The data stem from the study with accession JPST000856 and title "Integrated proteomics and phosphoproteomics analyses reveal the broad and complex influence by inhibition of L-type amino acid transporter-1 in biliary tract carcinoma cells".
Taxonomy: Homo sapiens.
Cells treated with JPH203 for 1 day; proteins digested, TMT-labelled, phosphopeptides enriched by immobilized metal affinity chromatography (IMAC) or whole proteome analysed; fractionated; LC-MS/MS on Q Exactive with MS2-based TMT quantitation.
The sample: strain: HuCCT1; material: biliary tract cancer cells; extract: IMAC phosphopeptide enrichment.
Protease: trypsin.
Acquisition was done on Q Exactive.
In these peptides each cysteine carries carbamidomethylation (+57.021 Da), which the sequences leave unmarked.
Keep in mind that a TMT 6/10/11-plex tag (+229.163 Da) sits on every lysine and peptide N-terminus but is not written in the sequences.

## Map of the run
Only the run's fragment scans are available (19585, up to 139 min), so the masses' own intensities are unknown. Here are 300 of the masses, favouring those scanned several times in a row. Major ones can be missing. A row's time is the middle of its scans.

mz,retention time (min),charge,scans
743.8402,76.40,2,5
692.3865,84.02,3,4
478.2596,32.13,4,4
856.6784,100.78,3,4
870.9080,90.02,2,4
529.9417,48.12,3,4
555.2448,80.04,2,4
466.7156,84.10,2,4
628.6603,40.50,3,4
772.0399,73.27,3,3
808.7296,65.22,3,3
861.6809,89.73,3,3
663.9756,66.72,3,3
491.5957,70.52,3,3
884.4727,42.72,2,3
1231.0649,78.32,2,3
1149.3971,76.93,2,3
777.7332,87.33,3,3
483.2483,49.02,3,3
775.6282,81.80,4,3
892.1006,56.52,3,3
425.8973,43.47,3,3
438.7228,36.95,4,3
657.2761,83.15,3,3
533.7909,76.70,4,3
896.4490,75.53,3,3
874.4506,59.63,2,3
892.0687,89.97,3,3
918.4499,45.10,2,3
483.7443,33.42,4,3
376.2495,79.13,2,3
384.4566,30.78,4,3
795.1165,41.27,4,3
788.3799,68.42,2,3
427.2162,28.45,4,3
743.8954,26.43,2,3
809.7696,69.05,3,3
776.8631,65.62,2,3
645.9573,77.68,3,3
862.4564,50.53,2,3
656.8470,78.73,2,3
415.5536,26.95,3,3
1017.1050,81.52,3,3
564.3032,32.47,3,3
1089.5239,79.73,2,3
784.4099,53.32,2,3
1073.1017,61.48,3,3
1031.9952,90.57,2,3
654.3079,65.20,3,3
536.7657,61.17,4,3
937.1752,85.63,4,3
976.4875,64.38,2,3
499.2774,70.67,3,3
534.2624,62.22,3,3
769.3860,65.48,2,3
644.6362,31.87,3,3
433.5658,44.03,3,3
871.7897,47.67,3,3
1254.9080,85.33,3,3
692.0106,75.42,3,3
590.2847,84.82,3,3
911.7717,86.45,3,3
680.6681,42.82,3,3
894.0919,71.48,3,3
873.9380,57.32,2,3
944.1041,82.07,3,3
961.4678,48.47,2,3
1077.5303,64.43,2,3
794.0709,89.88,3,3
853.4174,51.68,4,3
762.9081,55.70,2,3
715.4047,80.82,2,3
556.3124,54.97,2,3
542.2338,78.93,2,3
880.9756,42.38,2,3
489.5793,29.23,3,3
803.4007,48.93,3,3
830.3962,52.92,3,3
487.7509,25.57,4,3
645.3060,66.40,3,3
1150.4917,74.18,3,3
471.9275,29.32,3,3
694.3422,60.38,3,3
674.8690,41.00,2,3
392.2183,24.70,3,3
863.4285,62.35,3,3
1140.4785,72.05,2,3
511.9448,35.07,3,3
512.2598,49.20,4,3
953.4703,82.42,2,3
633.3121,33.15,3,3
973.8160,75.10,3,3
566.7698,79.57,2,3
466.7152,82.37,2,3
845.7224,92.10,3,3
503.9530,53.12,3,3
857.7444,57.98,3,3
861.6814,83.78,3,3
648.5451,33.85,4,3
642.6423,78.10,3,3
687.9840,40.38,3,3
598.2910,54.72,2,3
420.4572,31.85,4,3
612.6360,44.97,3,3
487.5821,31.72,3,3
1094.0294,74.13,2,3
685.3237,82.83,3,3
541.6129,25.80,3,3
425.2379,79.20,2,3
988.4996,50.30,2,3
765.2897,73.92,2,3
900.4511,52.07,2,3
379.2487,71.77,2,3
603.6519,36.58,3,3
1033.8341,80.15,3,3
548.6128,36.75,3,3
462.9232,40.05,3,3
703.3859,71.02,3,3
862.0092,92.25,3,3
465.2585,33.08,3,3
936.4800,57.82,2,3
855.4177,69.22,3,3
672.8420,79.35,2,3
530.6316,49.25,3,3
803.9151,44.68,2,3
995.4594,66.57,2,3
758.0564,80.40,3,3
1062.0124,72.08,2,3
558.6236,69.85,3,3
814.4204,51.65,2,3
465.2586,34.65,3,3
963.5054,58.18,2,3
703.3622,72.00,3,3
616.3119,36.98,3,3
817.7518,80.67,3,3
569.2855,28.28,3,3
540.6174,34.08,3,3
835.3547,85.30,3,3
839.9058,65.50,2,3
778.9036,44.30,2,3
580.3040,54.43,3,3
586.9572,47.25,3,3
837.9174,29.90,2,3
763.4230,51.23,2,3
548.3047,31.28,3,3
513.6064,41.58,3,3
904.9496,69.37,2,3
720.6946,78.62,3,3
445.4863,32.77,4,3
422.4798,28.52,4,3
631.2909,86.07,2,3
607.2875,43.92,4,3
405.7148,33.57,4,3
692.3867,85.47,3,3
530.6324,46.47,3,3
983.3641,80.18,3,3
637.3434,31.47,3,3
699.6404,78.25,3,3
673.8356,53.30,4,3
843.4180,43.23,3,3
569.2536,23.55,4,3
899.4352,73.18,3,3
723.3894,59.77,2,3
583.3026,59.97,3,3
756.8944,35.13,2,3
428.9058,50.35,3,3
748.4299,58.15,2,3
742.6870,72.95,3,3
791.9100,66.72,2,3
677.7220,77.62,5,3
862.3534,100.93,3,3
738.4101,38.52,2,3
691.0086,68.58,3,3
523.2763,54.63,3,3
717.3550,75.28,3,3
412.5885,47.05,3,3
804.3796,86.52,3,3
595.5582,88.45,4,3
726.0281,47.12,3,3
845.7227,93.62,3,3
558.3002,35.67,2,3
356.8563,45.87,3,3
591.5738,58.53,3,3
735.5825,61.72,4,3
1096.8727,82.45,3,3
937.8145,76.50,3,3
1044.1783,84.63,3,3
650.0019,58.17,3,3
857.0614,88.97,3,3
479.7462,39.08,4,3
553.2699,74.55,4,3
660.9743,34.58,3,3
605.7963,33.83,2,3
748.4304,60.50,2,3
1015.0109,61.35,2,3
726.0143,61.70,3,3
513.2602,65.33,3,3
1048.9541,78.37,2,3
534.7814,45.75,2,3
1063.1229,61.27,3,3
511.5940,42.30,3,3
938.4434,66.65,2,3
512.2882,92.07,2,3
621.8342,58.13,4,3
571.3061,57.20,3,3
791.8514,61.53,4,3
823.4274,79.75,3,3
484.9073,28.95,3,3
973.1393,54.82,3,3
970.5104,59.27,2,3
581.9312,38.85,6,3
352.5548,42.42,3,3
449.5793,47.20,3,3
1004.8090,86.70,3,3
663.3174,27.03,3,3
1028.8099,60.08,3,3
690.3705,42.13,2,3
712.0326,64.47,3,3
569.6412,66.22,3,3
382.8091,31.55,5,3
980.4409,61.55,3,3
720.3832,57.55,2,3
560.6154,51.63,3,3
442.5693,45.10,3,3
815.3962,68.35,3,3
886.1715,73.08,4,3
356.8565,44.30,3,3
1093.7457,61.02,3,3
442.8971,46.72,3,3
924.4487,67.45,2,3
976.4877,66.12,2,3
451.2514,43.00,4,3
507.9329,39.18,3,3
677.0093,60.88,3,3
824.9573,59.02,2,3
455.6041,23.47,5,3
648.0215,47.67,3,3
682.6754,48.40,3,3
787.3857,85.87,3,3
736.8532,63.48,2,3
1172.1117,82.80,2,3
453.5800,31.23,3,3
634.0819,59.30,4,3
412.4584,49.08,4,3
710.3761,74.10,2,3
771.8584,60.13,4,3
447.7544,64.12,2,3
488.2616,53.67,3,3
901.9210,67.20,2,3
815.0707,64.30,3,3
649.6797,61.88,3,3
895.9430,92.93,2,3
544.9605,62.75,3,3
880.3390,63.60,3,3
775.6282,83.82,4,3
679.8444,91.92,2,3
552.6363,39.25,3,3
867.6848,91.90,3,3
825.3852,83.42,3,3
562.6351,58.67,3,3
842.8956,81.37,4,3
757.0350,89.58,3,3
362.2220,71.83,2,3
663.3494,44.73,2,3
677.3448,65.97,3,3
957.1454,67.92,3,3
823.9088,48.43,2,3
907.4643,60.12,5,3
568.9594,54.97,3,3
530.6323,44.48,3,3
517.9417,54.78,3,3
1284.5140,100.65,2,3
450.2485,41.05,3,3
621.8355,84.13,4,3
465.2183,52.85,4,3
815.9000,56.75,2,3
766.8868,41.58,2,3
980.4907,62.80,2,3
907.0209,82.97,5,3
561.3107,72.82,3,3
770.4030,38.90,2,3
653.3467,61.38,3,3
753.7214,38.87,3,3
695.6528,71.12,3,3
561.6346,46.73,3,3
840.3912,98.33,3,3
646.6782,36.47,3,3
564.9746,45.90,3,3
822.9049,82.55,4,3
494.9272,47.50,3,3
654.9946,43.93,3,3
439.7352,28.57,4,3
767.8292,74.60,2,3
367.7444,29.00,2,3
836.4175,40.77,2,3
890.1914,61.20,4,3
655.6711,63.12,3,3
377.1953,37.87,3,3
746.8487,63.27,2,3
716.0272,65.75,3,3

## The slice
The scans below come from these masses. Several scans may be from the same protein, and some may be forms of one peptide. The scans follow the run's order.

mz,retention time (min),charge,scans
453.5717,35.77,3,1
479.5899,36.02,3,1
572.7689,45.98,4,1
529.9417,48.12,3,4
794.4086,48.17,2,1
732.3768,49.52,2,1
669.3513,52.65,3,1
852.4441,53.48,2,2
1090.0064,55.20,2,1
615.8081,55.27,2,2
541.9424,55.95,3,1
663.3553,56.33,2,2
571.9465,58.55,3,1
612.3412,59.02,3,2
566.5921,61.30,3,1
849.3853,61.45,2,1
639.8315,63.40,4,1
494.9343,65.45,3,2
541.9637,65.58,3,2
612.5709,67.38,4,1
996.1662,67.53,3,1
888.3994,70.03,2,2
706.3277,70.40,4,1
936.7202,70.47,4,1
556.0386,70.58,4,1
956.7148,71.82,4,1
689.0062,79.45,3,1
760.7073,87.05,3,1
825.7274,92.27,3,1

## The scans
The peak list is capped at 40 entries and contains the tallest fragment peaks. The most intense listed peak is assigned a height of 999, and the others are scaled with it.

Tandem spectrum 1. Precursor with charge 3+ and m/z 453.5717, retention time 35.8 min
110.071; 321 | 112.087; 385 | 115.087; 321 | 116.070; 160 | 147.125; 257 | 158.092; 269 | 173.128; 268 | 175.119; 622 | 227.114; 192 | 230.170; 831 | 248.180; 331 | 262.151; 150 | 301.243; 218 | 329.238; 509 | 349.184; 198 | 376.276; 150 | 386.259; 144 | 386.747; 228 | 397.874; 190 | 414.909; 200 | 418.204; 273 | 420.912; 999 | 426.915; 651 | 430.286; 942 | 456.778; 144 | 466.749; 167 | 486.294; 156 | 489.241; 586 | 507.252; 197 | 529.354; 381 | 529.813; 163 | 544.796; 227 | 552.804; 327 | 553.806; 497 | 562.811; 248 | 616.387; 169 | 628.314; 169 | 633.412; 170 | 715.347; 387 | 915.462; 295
ID: VTVSRAS[Phospho]SSR (confidence 95%)
From: Lamin-B1 (LMNB1, P20700)
Peak labels:
ion	m/z
imm. R-NH3	112.087
y1-NH3	158.092
y1	175.119
cleaved tag	230.170
y2	262.151
a1	301.243
b1	329.238
y3	349.184
b5 2+	386.747
y4-H3PO4	418.204
parent-H3PO4 3+	420.912
b2	430.286
b7-H3PO4 2+	456.778
y9-H3PO4 2+	466.749
y5-H3PO4	489.241
b3	529.354
b4	616.387

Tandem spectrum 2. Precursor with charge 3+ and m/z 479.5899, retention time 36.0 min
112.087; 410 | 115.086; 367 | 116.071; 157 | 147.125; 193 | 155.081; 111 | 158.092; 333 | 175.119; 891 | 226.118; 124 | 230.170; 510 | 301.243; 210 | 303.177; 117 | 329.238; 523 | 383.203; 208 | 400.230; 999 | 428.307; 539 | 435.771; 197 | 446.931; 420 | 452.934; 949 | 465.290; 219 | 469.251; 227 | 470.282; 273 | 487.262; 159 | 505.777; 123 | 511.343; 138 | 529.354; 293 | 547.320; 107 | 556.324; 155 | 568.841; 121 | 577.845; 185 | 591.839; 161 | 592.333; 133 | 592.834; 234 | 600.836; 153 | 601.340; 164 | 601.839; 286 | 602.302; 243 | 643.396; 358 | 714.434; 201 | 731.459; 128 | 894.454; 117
ID: VVTNARS[Phospho]PGAR (confidence 99%)
From: Scaffold attachment factor B1 (SAFB, Q15424) (or a close relative)
Peak labels:
ion	m/z
imm. R-NH3	112.087
int(PG)	155.081
y1-NH3	158.092
y1	175.119
int(PGA)	226.118
cleaved tag	230.170
a1	301.243
y3	303.177
b1	329.238
y4-NH3	383.203
y4	400.230
b2	428.307
b6 2+	435.771
parent-H3PO4 3+	446.931
y5-H3PO4	469.251
b7-H3PO4 2+	470.282
y10-H3PO4 2+	505.777
b3-H2O	511.343
b3	529.354
b9-H3PO4 2+	547.320
b4	643.396
b5	714.434

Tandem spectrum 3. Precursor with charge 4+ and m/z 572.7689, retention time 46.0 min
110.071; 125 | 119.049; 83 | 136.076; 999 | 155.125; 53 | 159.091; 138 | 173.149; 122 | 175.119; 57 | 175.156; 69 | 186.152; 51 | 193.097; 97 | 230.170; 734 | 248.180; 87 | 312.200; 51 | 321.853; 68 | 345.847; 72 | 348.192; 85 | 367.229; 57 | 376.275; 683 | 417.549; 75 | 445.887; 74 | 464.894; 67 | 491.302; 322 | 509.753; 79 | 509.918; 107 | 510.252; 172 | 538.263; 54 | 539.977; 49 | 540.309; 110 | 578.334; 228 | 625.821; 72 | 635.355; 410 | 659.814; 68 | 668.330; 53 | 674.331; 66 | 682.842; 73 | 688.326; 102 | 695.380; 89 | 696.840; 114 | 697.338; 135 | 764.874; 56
ID: HGRDS[Phospho]RDGWGGYGSDK (confidence 99%)
From: Scaffold attachment factor B1 (SAFB, Q15424) (or a close relative)
Peak labels:
ion	m/z
imm. H	110.071
imm. Y	136.076
imm. W	159.091
cleaved tag	230.170
b4 2+	348.192
b1	367.229
y1	376.275
y2	491.302
y3	578.334
y4	635.355
b10-H3PO4 2+	668.330
b4	695.380
b11-H3PO4 2+	696.840
b11-H3PO4 2+ isotope	697.338

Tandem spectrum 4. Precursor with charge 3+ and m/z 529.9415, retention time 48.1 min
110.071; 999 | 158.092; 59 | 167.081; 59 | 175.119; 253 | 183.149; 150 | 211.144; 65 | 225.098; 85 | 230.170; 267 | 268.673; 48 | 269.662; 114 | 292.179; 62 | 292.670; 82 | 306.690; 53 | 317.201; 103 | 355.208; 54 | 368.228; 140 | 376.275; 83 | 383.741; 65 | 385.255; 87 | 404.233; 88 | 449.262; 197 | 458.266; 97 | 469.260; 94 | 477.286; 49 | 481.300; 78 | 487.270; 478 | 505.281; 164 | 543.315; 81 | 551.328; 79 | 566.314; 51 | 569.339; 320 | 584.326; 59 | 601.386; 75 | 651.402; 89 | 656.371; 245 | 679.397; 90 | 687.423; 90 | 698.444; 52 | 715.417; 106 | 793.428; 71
ID: SST[Phospho]PLHSPSPIR (confidence 65%) / SSTPLHS[Phospho]PSPIR (confidence 30%)
These differ only in where the modification sits.
From: BAG family molecular chaperone regulator 3 (BAG3, O95817)
Peak labels under the best match:
ion	m/z
imm. H	110.071
y1-NH3	158.092
y1	175.119
int(PL-CO)	183.149
int(PL)	211.144
int(HS)	225.098
cleaved tag	230.170
b1	317.201
y3-NH3	368.228
y3	385.255
b2	404.233
b3-H3PO4	487.270
y5-H2O	551.328
y5	569.339
b4-H3PO4	584.326
y6	656.371
y7	793.428

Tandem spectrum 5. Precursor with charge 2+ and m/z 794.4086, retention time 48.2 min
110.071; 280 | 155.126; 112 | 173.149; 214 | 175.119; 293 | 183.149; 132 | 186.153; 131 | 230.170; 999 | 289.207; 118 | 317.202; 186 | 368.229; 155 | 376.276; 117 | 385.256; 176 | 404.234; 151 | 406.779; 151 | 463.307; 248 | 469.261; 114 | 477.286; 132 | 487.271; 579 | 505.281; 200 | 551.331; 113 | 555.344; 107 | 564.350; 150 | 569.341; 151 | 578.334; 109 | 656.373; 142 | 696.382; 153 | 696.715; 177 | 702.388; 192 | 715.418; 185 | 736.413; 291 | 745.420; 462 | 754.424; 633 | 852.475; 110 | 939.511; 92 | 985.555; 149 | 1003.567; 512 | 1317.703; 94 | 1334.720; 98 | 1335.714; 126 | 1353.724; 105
ID: SSTPLHSPS[Phospho]PIR (confidence 60%) / SSTPLHS[Phospho]PSPIR (confidence 40%)
These differ only in where the modification sits.
From: BAG family molecular chaperone regulator 3 (BAG3, O95817)
Peak labels under the best match:
ion	m/z
imm. H	110.071
y1	175.119
cleaved tag	230.170
a1	289.207
b1	317.202
y3-NH3	368.229
y3	385.256
b2	404.234
a3	477.286
b3-H2O	487.271
b3	505.281
y5-H3PO4	551.331
b5	715.418
parent-H3PO4 2+	745.420
b6	852.475
b7	939.511
y9-H3PO4	985.555

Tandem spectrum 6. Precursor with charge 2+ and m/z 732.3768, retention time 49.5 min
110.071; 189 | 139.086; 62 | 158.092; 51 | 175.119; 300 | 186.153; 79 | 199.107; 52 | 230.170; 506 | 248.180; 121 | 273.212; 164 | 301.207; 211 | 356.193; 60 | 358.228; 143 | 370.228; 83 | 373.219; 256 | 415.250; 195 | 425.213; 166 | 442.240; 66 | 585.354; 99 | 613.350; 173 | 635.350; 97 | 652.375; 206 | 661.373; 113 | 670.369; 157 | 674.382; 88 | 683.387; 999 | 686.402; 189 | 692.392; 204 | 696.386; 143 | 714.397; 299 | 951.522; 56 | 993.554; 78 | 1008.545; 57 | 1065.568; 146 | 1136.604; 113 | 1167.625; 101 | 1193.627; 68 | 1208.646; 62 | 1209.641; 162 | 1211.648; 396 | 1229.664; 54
ID: AGGPTTPLS[Phospho]PTR (confidence 99%)
From: Lamin-B1 (LMNB1, P20700)
Peak labels:
ion	m/z
y1-NH3	158.092
y1	175.119
int(PT)	199.107
cleaved tag	230.170
a1	273.212
b1	301.207
y3-NH3	356.193
b2	358.228
y3	373.219
b3	415.250
y4-H3PO4	442.240
a5	585.354
b5	613.350
y6-H3PO4	652.375
parent-H3PO4 2+	683.387
a6	686.402
b6-H2O	696.386
b6	714.397
y9-H3PO4	951.522
b9-H3PO4	993.554
y10-H3PO4	1008.545
y11-H3PO4	1065.568

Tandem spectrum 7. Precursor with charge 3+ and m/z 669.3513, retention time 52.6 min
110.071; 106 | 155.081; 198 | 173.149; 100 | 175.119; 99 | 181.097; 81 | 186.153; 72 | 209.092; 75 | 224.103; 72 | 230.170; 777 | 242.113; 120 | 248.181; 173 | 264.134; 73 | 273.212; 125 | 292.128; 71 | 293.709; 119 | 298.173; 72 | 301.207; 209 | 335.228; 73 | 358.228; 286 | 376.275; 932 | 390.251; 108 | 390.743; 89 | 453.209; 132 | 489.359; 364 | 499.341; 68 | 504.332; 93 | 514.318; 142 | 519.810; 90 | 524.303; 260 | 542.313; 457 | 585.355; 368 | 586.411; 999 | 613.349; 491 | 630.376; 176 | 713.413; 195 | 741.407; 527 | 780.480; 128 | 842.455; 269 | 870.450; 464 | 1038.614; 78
ID: AGPSAQEPGSQT[Phospho]PLK (confidence 90%) / AGPSAQEPGS[Phospho]QTPLK (confidence 10%)
These differ only in where the modification sits.
From: C-Jun-amino-terminal kinase-interacting protein 4 (SPAG9, O60271)
Peak labels under the best match:
ion	m/z
int(GP)	155.081
int(GPS-H2O)	224.103
cleaved tag	230.170
int(GPS)	242.113
a1	273.212
y3 2+	293.709
b1	301.207
y4-H3PO4 2+	335.228
b2	358.228
y1	376.275
y2	489.359
a4	514.318
y8-H3PO4 2+	519.810
b4-H2O	524.303
b4	542.313
a5	585.355
y3	586.411
b5	613.349
a6	713.413
b6	741.407
a7	842.455
b7	870.450
y8-H3PO4	1038.614

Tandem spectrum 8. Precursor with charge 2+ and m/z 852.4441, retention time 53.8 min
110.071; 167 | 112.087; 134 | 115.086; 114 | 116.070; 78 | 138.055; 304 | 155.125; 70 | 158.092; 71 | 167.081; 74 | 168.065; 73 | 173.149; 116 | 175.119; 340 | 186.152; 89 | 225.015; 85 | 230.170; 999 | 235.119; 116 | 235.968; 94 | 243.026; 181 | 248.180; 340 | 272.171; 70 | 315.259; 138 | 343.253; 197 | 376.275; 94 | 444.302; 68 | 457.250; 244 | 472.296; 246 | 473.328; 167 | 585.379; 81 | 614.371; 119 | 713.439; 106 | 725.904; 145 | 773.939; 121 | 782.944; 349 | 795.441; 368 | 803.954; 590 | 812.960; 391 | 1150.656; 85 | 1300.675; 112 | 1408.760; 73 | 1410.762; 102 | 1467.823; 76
ID: LELQGPRGS[Phospho]PNAR (confidence 99%)
From: Nucleolin (NCL, P19338)
Peak labels:
ion	m/z
imm. R-NH3	112.087
y1-NH3	158.092
y1	175.119
cleaved tag	230.170
a1	315.259
b1	343.253
a2	444.302
y4	457.250
b2	472.296
b3	585.379
b4	713.439

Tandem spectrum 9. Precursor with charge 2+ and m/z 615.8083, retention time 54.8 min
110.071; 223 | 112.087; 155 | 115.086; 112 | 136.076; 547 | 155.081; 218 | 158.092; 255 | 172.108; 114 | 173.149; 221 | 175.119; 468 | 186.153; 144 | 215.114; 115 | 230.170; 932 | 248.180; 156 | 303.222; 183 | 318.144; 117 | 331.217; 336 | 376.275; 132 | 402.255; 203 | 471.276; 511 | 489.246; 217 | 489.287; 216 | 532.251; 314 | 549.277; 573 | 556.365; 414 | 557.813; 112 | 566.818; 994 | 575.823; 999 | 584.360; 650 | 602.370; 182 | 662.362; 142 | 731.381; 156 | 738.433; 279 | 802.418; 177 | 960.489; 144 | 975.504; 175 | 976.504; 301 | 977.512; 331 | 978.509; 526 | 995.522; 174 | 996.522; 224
ID: TAS[Phospho]LPGYGR (confidence 99%)
From: Actin-binding LIM protein 1 (ABLIM1, O14639)
Peak labels:
ion	m/z
imm. R-NH3	112.087
imm. Y	136.076
int(PG)	155.081
y1-NH3	158.092
y1	175.119
y2-NH3	215.114
cleaved tag	230.170
a1	303.222
int(PGY)	318.144
b1	331.217
b2	402.255
b3-H3PO4	471.276
y5-NH3	532.251
y5	549.277
parent-H3PO4 2+	566.818
b4-H3PO4	584.360
y6	662.362
y7-H3PO4	731.381
b6-H3PO4	738.433
y8-H3PO4	802.418

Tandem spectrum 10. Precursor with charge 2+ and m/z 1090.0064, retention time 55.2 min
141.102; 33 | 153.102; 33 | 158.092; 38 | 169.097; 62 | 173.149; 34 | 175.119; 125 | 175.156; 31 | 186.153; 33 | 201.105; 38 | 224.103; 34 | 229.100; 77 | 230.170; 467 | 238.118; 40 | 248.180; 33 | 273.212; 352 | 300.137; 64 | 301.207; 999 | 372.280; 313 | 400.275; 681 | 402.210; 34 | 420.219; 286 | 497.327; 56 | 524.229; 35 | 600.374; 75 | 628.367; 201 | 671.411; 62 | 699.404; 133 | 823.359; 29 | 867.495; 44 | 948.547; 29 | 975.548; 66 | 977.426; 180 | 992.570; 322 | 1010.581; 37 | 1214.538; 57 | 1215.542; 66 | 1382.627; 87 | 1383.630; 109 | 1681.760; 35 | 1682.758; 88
ID: AVPMAPAPAS[Phospho]PGSSNDSSAR (confidence 99%)
From: Microtubule-associated protein 1S (MAP1S, Q66K74)
Peak labels:
ion	m/z
int(AP-CO)	141.102
y1-NH3	158.092
int(AP)	169.097
y1	175.119
int(PM-CO)	201.105
int(PM)	229.100
cleaved tag	230.170
a1	273.212
int(PMA)	300.137
b1	301.207
a2	372.280
b2	400.275
y4-H2O	402.210
y4	420.219
b3	497.327
a4	600.374
b4	628.367
a5	671.411
b5	699.404
y8	823.359
b7	867.495
y10	977.426
y13-H3PO4	1214.538
y13-H3PO4 isotope	1215.542
y15-H3PO4	1382.627
y15-H3PO4 isotope	1383.630
y18-H3PO4	1681.760

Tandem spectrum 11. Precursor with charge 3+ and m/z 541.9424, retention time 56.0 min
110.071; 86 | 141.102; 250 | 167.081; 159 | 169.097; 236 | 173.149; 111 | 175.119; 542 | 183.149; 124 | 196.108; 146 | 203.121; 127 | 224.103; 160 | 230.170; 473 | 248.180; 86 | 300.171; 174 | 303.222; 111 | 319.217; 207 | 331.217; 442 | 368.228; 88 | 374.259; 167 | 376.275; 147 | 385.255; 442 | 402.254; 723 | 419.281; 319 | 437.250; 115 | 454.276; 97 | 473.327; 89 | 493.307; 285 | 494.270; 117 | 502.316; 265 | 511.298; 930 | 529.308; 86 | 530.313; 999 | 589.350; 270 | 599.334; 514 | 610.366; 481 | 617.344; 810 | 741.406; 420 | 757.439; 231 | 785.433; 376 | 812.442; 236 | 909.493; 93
ID: TAQSPAMVGS[Phospho]PIR (confidence 99%)
From: Transcription initiation factor TFIID subunit 3 (TAF3, Q5VWG9)
Peak labels:
ion	m/z
int(PA-CO)	141.102
int(PA)	169.097
y1	175.119
cleaved tag	230.170
a1	303.222
b1	331.217
y3-NH3	368.228
a2	374.259
y3	385.255
b2	402.254
y4-H3PO4	454.276
a3	502.316
y5-H3PO4	511.298
b3	530.313
a4	589.350
b4-H2O	599.334
y6-H3PO4	610.366
b4	617.344
y7-H3PO4	741.406
a6	757.439
b6	785.433
y8-H3PO4	812.442
y9-H3PO4	909.493

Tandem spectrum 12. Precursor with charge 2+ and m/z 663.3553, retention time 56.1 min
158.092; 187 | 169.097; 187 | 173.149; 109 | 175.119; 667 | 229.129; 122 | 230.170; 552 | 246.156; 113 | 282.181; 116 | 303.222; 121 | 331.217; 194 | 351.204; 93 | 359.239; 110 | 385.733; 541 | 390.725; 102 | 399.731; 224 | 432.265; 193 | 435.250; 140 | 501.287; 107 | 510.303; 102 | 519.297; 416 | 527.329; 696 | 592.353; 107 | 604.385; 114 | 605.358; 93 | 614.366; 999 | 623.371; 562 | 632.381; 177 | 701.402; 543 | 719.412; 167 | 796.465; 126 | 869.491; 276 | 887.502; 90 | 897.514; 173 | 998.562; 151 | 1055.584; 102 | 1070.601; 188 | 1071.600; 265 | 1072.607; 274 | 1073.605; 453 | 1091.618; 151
ID: TTSIS[Phospho]PALAR (confidence 99%)
From: TRAF2 and NCK-interacting protein kinase (TNIK, Q9UKE5)
Peak labels:
ion	m/z
y1-NH3	158.092
int(PA)	169.097
y1	175.119
y2-NH3	229.129
cleaved tag	230.170
y2	246.156
int(PAL)	282.181
a1	303.222
b1	331.217
y3	359.239
b2	432.265
b3-H2O	501.287
y5-NH3	510.303
b3	519.297
y5	527.329
a4	604.385
parent-H3PO4 2+	614.366
b4	632.381
b5-H3PO4	701.402
y8-H3PO4	796.465
b7-H3PO4	869.491
y9-H3PO4	897.514

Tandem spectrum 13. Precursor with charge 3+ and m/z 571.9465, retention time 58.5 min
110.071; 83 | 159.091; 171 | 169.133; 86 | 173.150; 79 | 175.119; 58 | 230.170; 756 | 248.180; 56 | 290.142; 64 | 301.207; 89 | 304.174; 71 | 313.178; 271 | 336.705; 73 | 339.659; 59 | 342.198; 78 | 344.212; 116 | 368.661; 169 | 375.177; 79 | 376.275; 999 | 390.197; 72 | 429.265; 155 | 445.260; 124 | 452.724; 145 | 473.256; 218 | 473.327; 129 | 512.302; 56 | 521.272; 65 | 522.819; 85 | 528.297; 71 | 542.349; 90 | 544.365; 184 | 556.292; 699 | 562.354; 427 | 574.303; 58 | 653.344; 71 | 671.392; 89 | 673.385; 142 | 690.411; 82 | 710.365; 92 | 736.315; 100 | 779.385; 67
ID: GGET[Phospho]PGSEQWK (confidence 80%) / GGETPGS[Phospho]EQWK (confidence 15%)
These differ only in where the modification sits.
From: C-Jun-amino-terminal kinase-interacting protein 4 (SPAG9, O60271)
Peak labels under the best match:
ion	m/z
imm. W	159.091
cleaved tag	230.170
b2	344.212
y1	376.275
a3	445.260
b3	473.256
b4-H3PO4	556.292
y2	562.354
b5-H3PO4	653.344
y3-NH3	673.385
y3	690.411
b6-H3PO4	710.365

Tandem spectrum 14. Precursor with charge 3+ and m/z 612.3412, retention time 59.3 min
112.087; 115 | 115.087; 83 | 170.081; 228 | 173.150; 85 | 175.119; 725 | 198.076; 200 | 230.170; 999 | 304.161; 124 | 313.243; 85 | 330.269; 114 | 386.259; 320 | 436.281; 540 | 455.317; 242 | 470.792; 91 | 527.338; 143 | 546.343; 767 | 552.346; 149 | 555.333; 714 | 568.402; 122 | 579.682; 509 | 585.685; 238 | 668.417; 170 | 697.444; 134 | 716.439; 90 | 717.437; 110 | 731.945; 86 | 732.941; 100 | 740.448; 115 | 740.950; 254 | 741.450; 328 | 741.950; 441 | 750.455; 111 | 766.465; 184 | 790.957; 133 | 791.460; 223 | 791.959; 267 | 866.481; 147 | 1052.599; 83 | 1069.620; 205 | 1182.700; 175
ID: ET[Phospho]ILEGHLGVTK (confidence 45%)
From: Ubiquitin carboxyl-terminal hydrolase 9X (USP9X, Q93008), if the peptide is right
Peak labels:
ion	m/z
cleaved tag	230.170
y7 2+	470.792
b3-H3PO4	555.333
parent-H3PO4 3+	579.682
b4-H3PO4	668.417
y8-NH3	1052.599
y8	1069.620
y9	1182.700

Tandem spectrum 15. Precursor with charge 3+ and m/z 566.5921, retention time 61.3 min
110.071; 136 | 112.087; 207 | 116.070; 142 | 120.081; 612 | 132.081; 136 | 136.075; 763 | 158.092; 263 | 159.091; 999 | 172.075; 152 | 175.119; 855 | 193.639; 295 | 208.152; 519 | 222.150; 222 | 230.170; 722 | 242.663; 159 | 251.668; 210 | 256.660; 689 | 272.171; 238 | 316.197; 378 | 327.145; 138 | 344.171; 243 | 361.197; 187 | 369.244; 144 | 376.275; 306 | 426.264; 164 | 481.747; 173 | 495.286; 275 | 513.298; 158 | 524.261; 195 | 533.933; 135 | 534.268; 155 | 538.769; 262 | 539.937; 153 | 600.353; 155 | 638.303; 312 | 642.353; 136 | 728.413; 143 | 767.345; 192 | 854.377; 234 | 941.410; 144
ID: RGS[Phospho]FSSENYWR (confidence 98%)
From: RNA demethylase ALKBH5 (ALKBH5, Q6P6C2)
Peak labels:
ion	m/z
imm. R-NH3	112.087
imm. F	120.081
imm. Y	136.075
y1-NH3	158.092
imm. W	159.091
y1	175.119
b1 2+	193.639
b2 2+	222.150
cleaved tag	230.170
b3-H3PO4 2+	256.660
y2-NH3	344.171
y2	361.197
b2-NH3	426.264
b7-H3PO4 2+	481.747
y3	524.261
parent-H3PO4 3+	533.933
parent-H3PO4 3+ isotope	534.268
b8-H3PO4 2+	538.769
y4	638.303
y5	767.345
y6	854.377
y7	941.410

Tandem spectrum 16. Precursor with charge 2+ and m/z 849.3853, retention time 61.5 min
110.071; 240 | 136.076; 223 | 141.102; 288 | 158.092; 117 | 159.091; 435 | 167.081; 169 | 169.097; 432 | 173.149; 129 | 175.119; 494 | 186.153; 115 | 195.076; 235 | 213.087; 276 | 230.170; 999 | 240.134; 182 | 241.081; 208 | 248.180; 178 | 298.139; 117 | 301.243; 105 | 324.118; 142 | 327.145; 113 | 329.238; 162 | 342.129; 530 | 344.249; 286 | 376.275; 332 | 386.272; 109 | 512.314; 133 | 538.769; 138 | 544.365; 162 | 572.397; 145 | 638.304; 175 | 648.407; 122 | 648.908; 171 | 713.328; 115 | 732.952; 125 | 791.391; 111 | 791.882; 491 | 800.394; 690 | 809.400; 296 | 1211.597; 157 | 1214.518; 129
ID: RGS[Phospho]FSSENYWR (confidence 55%) / RGSFSS[Phospho]ENYWR (confidence 25%) / RGSFS[Phospho]SENYWR (confidence 20%)
These differ only in where the modification sits.
From: RNA demethylase ALKBH5 (ALKBH5, Q6P6C2)
Peak labels under the best match:
ion	m/z
imm. Y	136.076
y1-NH3	158.092
imm. W	159.091
y1	175.119
cleaved tag	230.170
b1	386.272
b3-H3PO4	512.314
b8-H3PO4 2+	538.769
y4	638.304
b10-H3PO4 2+	713.328
parent-H3PO4 2+	800.394
y10-H3PO4	1214.518

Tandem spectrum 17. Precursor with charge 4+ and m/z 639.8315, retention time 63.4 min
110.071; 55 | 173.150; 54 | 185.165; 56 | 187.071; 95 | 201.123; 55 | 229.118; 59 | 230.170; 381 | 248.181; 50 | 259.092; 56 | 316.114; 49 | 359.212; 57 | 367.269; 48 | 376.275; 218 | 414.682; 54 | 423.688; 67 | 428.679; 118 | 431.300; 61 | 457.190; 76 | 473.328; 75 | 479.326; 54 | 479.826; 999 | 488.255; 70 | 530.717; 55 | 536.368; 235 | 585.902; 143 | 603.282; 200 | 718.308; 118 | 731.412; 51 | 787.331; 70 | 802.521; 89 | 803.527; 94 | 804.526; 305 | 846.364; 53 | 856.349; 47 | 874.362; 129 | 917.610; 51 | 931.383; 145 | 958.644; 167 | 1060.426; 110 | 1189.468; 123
ID: EEDDS[Phospho]SGEEVVIPQKK (confidence 70%) / EEDDSS[Phospho]GEEVVIPQKK (confidence 30%)
These differ only in where the modification sits.
From: Nucleolin (NCL, P19338)
Peak labels under the best match:
ion	m/z
int(GE)	187.071
int(EV-CO)	201.123
int(EV)	229.118
cleaved tag	230.170
int(EE)	259.092
int(GEE)	316.114
b1	359.212
y2 2+	367.269
y1	376.275
y3 2+	431.300
y4 2+	479.826
b2	488.255
y5 2+	536.368
y6 2+	585.902
b3	603.282
b4	718.308
b5-H3PO4	787.331
b6-H3PO4	874.362
b7-H3PO4	931.383
y4	958.644
b8-H3PO4	1060.426
b9-H3PO4	1189.468

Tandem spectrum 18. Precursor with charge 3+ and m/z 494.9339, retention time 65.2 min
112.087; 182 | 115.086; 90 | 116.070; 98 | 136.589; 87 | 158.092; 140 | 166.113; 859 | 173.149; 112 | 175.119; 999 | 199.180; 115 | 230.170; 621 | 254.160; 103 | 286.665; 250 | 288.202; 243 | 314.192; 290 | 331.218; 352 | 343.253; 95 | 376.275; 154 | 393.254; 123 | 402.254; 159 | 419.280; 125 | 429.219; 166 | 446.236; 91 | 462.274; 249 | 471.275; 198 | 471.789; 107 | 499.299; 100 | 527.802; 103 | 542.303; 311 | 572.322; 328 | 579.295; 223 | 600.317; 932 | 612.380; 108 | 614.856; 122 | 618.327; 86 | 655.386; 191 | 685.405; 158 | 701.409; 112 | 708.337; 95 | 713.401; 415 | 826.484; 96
ID: TAS[Phospho]ELLLDRR (confidence 98%)
From: Piezo-type mechanosensitive ion channel component 1 (PIEZO1, Q92508)
Peak labels:
ion	m/z
imm. R-NH3	112.087
y1-NH3	158.092
y2 2+	166.113
y1	175.119
cleaved tag	230.170
y2-NH3	314.192
b1	331.218
y6 2+	393.254
b2	402.254
y3-NH3	429.219
parent-H3PO4 3+	462.274
b3-H3PO4	471.275
y9-H3PO4 2+	527.802
y4-NH3	542.303
b4-H3PO4	600.317
y5-NH3	655.386
b5-H3PO4	713.401
b6-H3PO4	826.484

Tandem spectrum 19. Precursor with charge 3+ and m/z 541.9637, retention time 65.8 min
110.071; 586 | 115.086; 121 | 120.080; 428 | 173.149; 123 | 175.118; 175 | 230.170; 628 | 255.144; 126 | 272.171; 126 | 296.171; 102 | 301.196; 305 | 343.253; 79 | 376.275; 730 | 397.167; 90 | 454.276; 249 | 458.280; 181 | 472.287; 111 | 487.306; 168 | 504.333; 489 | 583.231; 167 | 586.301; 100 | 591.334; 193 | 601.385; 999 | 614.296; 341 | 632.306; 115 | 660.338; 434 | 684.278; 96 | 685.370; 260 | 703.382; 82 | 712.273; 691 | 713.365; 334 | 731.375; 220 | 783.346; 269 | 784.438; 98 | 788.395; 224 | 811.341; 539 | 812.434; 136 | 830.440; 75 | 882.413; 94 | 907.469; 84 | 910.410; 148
ID: S[Phospho]GEEVVIPQK (confidence 99%)
From: Nucleolin (NCL, P19338)
Peak labels:
ion	m/z
cleaved tag	230.170
y3 2+	301.196
y1	376.275
b1	397.167
y2-NH3	487.306
y2	504.333
b3	583.231
y3	601.385
b4-H3PO4	614.296
a4	684.278
b4	712.273
b5-H3PO4	713.365
a5	783.346
b5	811.341
b6-H3PO4	812.434
a6	882.413
b6	910.410

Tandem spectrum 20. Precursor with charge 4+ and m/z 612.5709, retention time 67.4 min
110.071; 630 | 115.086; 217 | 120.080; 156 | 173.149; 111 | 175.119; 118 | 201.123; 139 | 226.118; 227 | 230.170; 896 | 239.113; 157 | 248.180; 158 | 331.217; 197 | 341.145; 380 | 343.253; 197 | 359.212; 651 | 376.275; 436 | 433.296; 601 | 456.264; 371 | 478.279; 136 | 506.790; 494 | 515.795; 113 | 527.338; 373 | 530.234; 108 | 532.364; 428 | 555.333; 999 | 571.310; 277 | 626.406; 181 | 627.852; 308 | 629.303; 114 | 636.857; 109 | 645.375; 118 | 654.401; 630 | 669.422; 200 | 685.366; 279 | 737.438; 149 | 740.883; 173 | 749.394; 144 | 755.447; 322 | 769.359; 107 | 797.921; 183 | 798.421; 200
ID: EPVVTPQDLEGPGRAES[Phospho]K (confidence 99%)
From: Microtubule-associated protein 1S (MAP1S, Q66K74)
Peak labels:
ion	m/z
int(VT)	201.123
int(PQ)	226.118
cleaved tag	230.170
a1	331.217
int(PQD)	341.145
b1	359.212
y1	376.275
b2	456.264
y7-H3PO4 2+	478.279
y8-H3PO4 2+	506.790
a3	527.338
b3	555.333
y9-H3PO4 2+	571.310
a4	626.406
y10-H3PO4 2+	627.852
y4-H3PO4	645.375
b4	654.401
y11-H3PO4 2+	685.366
b5-H2O	737.438
y12-H3PO4 2+	749.394
b5	755.447
y13-H3PO4 2+	797.921
y13-H3PO4 2+ isotope	798.421

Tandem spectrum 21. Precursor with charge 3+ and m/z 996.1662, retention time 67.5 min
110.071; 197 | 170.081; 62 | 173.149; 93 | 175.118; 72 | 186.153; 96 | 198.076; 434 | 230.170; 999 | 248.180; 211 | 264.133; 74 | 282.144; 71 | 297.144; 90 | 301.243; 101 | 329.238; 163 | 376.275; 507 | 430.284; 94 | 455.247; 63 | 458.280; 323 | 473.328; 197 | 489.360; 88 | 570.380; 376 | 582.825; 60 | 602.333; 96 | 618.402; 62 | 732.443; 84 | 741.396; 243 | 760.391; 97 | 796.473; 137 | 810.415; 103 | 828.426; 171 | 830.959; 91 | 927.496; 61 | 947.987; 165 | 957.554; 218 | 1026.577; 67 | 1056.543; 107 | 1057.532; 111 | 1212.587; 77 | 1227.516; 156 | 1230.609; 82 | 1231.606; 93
ID: VEPADSVESSPPSITHS[Phospho]PQNELK (confidence 95%)
From: Zinc finger protein 800 (ZNF800, Q2TB10)
Peak labels:
ion	m/z
imm. H	110.071
cleaved tag	230.170
int(SPP-H2O)	264.133
int(SPP)	282.144
a1	301.243
b1	329.238
y1	376.275
a2	430.284
b2	458.280
y2	489.360
y3	618.402
y4	732.443
b5	741.396
b6-H2O	810.415
b6	828.426
b7	927.496
y6	957.554
y7-H3PO4	1026.577
b8	1056.543
b10-H2O	1212.587
b10	1230.609
b10 isotope	1231.606

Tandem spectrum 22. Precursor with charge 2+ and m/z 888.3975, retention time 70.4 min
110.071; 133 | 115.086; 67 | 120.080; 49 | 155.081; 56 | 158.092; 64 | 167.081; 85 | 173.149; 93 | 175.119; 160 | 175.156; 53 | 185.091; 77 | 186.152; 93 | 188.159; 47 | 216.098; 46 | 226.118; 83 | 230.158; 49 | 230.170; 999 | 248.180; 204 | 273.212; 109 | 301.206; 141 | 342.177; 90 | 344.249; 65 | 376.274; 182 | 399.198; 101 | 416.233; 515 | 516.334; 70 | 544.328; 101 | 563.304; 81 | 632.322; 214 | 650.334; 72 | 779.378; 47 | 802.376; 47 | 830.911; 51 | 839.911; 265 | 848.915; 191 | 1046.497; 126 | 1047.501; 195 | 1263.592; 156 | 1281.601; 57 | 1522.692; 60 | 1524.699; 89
ID: ADFS[Phospho]PFGNSQGPSR (confidence 99%)
From: Rab3 GTPase-activating protein non-catalytic subunit (RAB3GAP2, Q9H2M9)
Peak labels:
ion	m/z
imm. F	120.080
y1-NH3	158.092
y1	175.119
cleaved tag	230.170
a1	273.212
b1	301.206
y3-NH3	342.177
y4-NH3	399.198
b2	416.233
b3	563.304
b4-H3PO4	632.322
y8	802.376
y10	1046.497
b8-H3PO4	1047.501

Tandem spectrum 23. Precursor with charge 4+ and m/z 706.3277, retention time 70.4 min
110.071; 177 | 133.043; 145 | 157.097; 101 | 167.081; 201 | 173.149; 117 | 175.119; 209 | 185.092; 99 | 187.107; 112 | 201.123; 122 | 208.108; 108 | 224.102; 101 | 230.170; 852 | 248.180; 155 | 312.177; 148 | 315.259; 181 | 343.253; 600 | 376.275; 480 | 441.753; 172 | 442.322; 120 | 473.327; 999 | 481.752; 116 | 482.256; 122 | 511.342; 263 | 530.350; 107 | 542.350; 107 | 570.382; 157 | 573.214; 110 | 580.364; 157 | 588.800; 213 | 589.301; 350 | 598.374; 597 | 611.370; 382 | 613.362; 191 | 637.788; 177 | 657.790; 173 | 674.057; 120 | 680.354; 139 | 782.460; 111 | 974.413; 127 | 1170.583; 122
ID: RSAS[Phospho]PHDVDLCLVSPCEFEHR isolated at M+2 (confidence 75%) / RS[Phospho]ASPHDVDLCLVSPCEFEHR isolated at M+2 (confidence 15%)
These differ only in where the modification sits.
From: Microtubule-associated protein 1S (MAP1S, Q66K74)
Peak labels under the best match:
ion	m/z
imm. H	110.071
imm. C(cam)	133.043
y1	175.119
cleaved tag	230.170
y2	312.177
b7-H3PO4 2+	481.752
b7-H3PO4 2+ isotope	482.256
b9-H3PO4 2+	588.800
b9-H3PO4 2+ isotope	589.301
b4-H3PO4	613.362
b9 2+	637.788
y7	974.413

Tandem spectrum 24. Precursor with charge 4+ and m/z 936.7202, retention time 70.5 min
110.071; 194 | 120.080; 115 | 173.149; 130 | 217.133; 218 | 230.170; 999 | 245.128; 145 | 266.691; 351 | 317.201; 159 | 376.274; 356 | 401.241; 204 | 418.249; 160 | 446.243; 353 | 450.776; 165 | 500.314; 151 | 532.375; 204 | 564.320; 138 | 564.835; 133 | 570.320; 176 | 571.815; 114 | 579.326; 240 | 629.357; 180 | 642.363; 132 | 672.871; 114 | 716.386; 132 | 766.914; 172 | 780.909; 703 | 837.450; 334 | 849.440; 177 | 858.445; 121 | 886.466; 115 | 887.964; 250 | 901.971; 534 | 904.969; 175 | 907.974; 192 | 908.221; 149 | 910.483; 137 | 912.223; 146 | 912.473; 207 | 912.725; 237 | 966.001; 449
ID: SEPVKEESSELEQPFAQDTS[Phospho]SVGPDRK (confidence 35%) / SEPVKEESSELEQPFAQDT[Phospho]SSVGPDRK (confidence 30%) / SEPVKEESSELEQPFAQDTSS[Phospho]VGPDRK (confidence 30%)
These differ only in where the modification sits.
From: Scaffold attachment factor B1 (SAFB, Q15424) (or a close relative)
Peak labels under the best match:
ion	m/z
imm. F	120.080
int(PF-CO)	217.133
cleaved tag	230.170
int(PF)	245.128
y2 2+	266.691
b1	317.201
y1	376.274
y5 2+	401.241
a2	418.249
b2	446.243
y6 2+	450.776
b5 2+	500.314
y2	532.375
b6 2+	564.835
y9-H3PO4 2+	579.326
b7 2+	629.357
b4	642.363
b8 2+	672.871
b9 2+	716.386
b10 2+	780.909
b11 2+	837.450
y14-H3PO4 2+	858.445
b12 2+	901.971
parent-H3PO4 4+	912.223
parent-H3PO4 4+ isotope	912.473
parent-H3PO4 4+ 2nd isotope	912.725
b13 2+	966.001

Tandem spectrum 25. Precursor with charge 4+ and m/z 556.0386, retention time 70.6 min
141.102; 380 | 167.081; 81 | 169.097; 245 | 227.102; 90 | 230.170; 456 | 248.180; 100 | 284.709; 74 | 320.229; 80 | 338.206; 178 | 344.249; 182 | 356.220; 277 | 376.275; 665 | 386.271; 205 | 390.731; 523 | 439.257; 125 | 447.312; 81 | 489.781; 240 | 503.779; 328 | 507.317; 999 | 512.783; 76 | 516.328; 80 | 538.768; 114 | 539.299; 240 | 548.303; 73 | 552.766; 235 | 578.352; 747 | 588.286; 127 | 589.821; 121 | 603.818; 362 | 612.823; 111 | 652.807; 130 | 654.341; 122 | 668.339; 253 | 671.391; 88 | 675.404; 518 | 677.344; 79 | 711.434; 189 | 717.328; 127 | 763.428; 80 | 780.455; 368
ID: RPLDS[Phospho]PEAEELPAMK (confidence 99%)
From: Transcription initiation factor TFIID subunit 3 (TAF3, Q5VWG9)
Peak labels:
ion	m/z
int(PA-CO)	141.102
int(PA)	169.097
int(PE)	227.102
cleaved tag	230.170
y4 2+	338.206
b4 2+	356.220
y1	376.275
b1	386.271
b5-H3PO4 2+	390.731
b6-H3PO4 2+	439.257
b7-H3PO4 2+	503.779
y2	507.317
b8-H3PO4 2+	539.299
b7 2+	552.766
y3	578.352
b8 2+	588.286
b9-H3PO4 2+	603.818
b9 2+	652.807
b10-H3PO4 2+	668.339
y4	675.404
b4	711.434
b10 2+	717.328
b5-H3PO4	780.455

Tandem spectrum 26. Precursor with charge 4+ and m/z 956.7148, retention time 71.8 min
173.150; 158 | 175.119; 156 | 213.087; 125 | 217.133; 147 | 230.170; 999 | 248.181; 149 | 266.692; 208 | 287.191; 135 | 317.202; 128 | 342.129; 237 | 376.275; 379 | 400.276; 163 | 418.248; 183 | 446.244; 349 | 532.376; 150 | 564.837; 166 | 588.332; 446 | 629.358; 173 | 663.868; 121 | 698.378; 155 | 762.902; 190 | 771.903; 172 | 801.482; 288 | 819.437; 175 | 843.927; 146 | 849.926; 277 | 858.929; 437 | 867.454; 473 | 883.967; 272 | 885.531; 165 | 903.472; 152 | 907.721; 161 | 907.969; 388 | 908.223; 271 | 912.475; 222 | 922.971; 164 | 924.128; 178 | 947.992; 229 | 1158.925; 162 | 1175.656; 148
ID: SEPVKEES[Phospho]S[Phospho]ELEQPFAQDTSSVGPDRK (confidence 90%)
From: Scaffold attachment factor B1 (SAFB, Q15424) (or a close relative)
Peak labels:
ion	m/z
int(PD)	213.087
cleaved tag	230.170
y2 2+	266.692
b1	317.202
y1	376.275
a2	418.248
b2	446.244
y2	532.376
b6 2+	564.837
y9 2+	588.332
b7 2+	629.358
b8-H3PO4 2+	663.868
y5	801.482
y14 2+	867.454
y15-NH3 2+	922.971
y9	1175.656

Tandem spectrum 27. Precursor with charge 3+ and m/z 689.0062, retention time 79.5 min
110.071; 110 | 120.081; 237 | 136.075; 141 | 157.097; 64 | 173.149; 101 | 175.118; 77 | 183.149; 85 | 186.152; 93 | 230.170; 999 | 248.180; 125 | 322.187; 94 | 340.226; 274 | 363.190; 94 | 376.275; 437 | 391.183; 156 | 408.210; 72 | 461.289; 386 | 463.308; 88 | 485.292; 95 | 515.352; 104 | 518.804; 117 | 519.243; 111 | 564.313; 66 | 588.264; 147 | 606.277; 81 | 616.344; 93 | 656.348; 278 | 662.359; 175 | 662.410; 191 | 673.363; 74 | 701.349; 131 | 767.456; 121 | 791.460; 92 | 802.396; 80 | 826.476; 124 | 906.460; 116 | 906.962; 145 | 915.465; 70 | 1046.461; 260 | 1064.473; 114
ID: CQ[Deamidated]S[Phospho]LTEDLEFRK (confidence 50%)
From: Lamin-B1 (LMNB1, P20700), if the peptide is right
Peak labels:
ion	m/z
imm. F	120.081
cleaved tag	230.170
y3 2+	340.226
y1	376.275
y5 2+	461.289
y2-NH3	515.352
y6 2+	518.804
b2	519.243
b3-H3PO4	588.264
parent-H3PO4 3+	656.348
b4-H3PO4	701.349
y4-NH3	791.460
b5-H3PO4	802.396
b7-H3PO4	1046.461

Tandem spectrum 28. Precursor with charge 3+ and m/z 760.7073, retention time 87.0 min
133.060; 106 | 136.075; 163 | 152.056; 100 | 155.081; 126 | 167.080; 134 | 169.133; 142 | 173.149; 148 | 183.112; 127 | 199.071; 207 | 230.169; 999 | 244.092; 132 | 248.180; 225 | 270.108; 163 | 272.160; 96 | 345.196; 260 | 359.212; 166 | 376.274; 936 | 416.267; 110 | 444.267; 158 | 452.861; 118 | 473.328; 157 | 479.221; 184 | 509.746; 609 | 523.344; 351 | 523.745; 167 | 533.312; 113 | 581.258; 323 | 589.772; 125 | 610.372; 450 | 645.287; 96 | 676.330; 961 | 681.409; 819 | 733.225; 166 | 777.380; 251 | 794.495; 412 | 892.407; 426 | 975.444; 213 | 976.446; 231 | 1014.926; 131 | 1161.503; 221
ID: ETTDTDT[Phospho]ADQVIASFK (confidence 99%)
From: Alpha-actinin-4 (ACTN4, O43707)
Peak labels:
ion	m/z
cleaved tag	230.169
int(DQ)	244.092
int(IAS)	272.160
b1	359.212
y1	376.274
y2	523.344
a3	533.312
y3	610.372
b4	676.330
y4	681.409
b5	777.380
y5	794.495
b6	892.407
b7-H3PO4	975.444
b7-H3PO4 isotope	976.446
b9-H3PO4	1161.503

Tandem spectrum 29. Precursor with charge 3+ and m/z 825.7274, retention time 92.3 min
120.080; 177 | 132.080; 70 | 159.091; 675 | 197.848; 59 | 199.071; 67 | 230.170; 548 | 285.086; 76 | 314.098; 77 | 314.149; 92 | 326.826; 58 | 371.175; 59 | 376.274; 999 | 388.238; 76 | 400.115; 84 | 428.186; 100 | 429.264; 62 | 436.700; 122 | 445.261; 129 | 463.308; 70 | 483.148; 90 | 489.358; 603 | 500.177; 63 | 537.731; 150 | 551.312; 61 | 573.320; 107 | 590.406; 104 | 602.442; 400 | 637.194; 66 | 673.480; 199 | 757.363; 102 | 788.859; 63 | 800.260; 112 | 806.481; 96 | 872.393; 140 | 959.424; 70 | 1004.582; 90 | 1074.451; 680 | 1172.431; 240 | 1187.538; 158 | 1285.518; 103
ID: GTGQS[Phospho]DDSDIWDDTALIK (confidence 99%)
From: Survival motor neuron protein (SMN1, Q16637)
Peak labels:
ion	m/z
imm. W	159.091
cleaved tag	230.170
y1	376.274
b2	388.238
b3	445.261
y2	489.358
b4	573.320
y3	602.442
y4	673.480
b6-H3PO4	757.363
b7-H3PO4	872.393
b8-H3PO4	959.424
y7	1004.582
b9-H3PO4	1074.451
b9	1172.431
b10-H3PO4	1187.538
b10	1285.518

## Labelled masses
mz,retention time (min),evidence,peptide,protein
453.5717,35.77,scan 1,VTVSRAS[Phospho]SSR,LMNB1
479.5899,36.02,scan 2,VVTNARS[Phospho]PGAR,SAFB (or a close relative)
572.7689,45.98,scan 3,HGRDS[Phospho]RDGWGGYGSDK,SAFB (or a close relative)
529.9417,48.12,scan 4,SST[Phospho]PLHSPSPIR (site uncertain),BAG3
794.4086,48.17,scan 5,SSTPLHSPS[Phospho]PIR (site uncertain),BAG3
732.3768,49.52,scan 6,AGGPTTPLS[Phospho]PTR,LMNB1
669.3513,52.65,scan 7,AGPSAQEPGSQT[Phospho]PLK (site uncertain),SPAG9
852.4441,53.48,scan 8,LELQGPRGS[Phospho]PNAR,NCL
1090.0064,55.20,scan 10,AVPMAPAPAS[Phospho]PGSSNDSSAR,MAP1S
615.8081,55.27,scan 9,TAS[Phospho]LPGYGR,ABLIM1
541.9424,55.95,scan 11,TAQSPAMVGS[Phospho]PIR,TAF3
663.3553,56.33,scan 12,TTSIS[Phospho]PALAR,TNIK
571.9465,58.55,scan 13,GGET[Phospho]PGSEQWK (site uncertain),SPAG9
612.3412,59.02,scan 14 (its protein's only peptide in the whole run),ET[Phospho]ILEGHLGVTK (only a guess),"USP9X, if the peptide is right (rests on one peptide)"
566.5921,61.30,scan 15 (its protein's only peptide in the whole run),RGS[Phospho]FSSENYWR,ALKBH5 (rests on one peptide)
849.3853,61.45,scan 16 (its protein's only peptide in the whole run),RGS[Phospho]FSSENYWR (site uncertain),ALKBH5 (rests on one peptide)
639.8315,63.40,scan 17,EEDDS[Phospho]SGEEVVIPQKK (site uncertain),NCL
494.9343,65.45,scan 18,TAS[Phospho]ELLLDRR,PIEZO1
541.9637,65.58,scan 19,S[Phospho]GEEVVIPQK,NCL
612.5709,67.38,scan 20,EPVVTPQDLEGPGRAES[Phospho]K,MAP1S
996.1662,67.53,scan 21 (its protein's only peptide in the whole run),VEPADSVESSPPSITHS[Phospho]PQNELK,ZNF800 (rests on one peptide)
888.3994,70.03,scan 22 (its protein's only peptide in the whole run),ADFS[Phospho]PFGNSQGPSR,RAB3GAP2 (rests on one peptide)
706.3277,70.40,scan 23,RSAS[Phospho]PHDVDLCLVSPCEFEHR isolated at M+2 (site uncertain),MAP1S
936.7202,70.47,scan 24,SEPVKEESSELEQPFAQDTS[Phospho]SVGPDRK (site uncertain),SAFB (or a close relative)
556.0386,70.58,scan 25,RPLDS[Phospho]PEAEELPAMK,TAF3
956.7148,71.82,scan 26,SEPVKEES[Phospho]S[Phospho]ELEQPFAQDTSSVGPDRK,SAFB (or a close relative)
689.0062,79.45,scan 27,CQ[Deamidated]S[Phospho]LTEDLEFRK (only a guess),"LMNB1, if the peptide is right"
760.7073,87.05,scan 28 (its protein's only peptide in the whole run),ETTDTDT[Phospho]ADQVIASFK,ACTN4 (rests on one peptide)
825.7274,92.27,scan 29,GTGQS[Phospho]DDSDIWDDTALIK,SMN1

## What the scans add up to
- Scans 1 and 6: 2 peptides of Lamin-B1 (LMNB1, P20700). These scans cover residues 15-26 and 398-407 of its 586 residues. Scan 27 may belong here too.
- Scans 2, 3, 24 and 26: 3 peptides of Scaffold attachment factor B1 (SAFB, Q15424). These scans cover residues 227-253, 437-447 and 790-805 of its 915 residues. Each could also come from a close relative.
- Scans 7 and 13: 2 peptides of C-Jun-amino-terminal kinase-interacting protein 4 (SPAG9, O60271). These scans cover residues 223-233 and 1253-1267 of its 1321 residues.
- Scans 8, 17 and 19: 3 peptides of Nucleolin (NCL, P19338). These scans cover residues 37-52 and 555-567 of its 710 residues.
- Scans 10, 20 and 23: 3 peptides of Microtubule-associated protein 1S (MAP1S, Q66K74). These scans cover residues 456-473, 728-748 and 750-769 of its 1059 residues.
- Scans 11 and 25: 2 peptides of Transcription initiation factor TFIID subunit 3 (TAF3, Q5VWG9). These scans cover residues 179-193 and 288-300 of its 929 residues.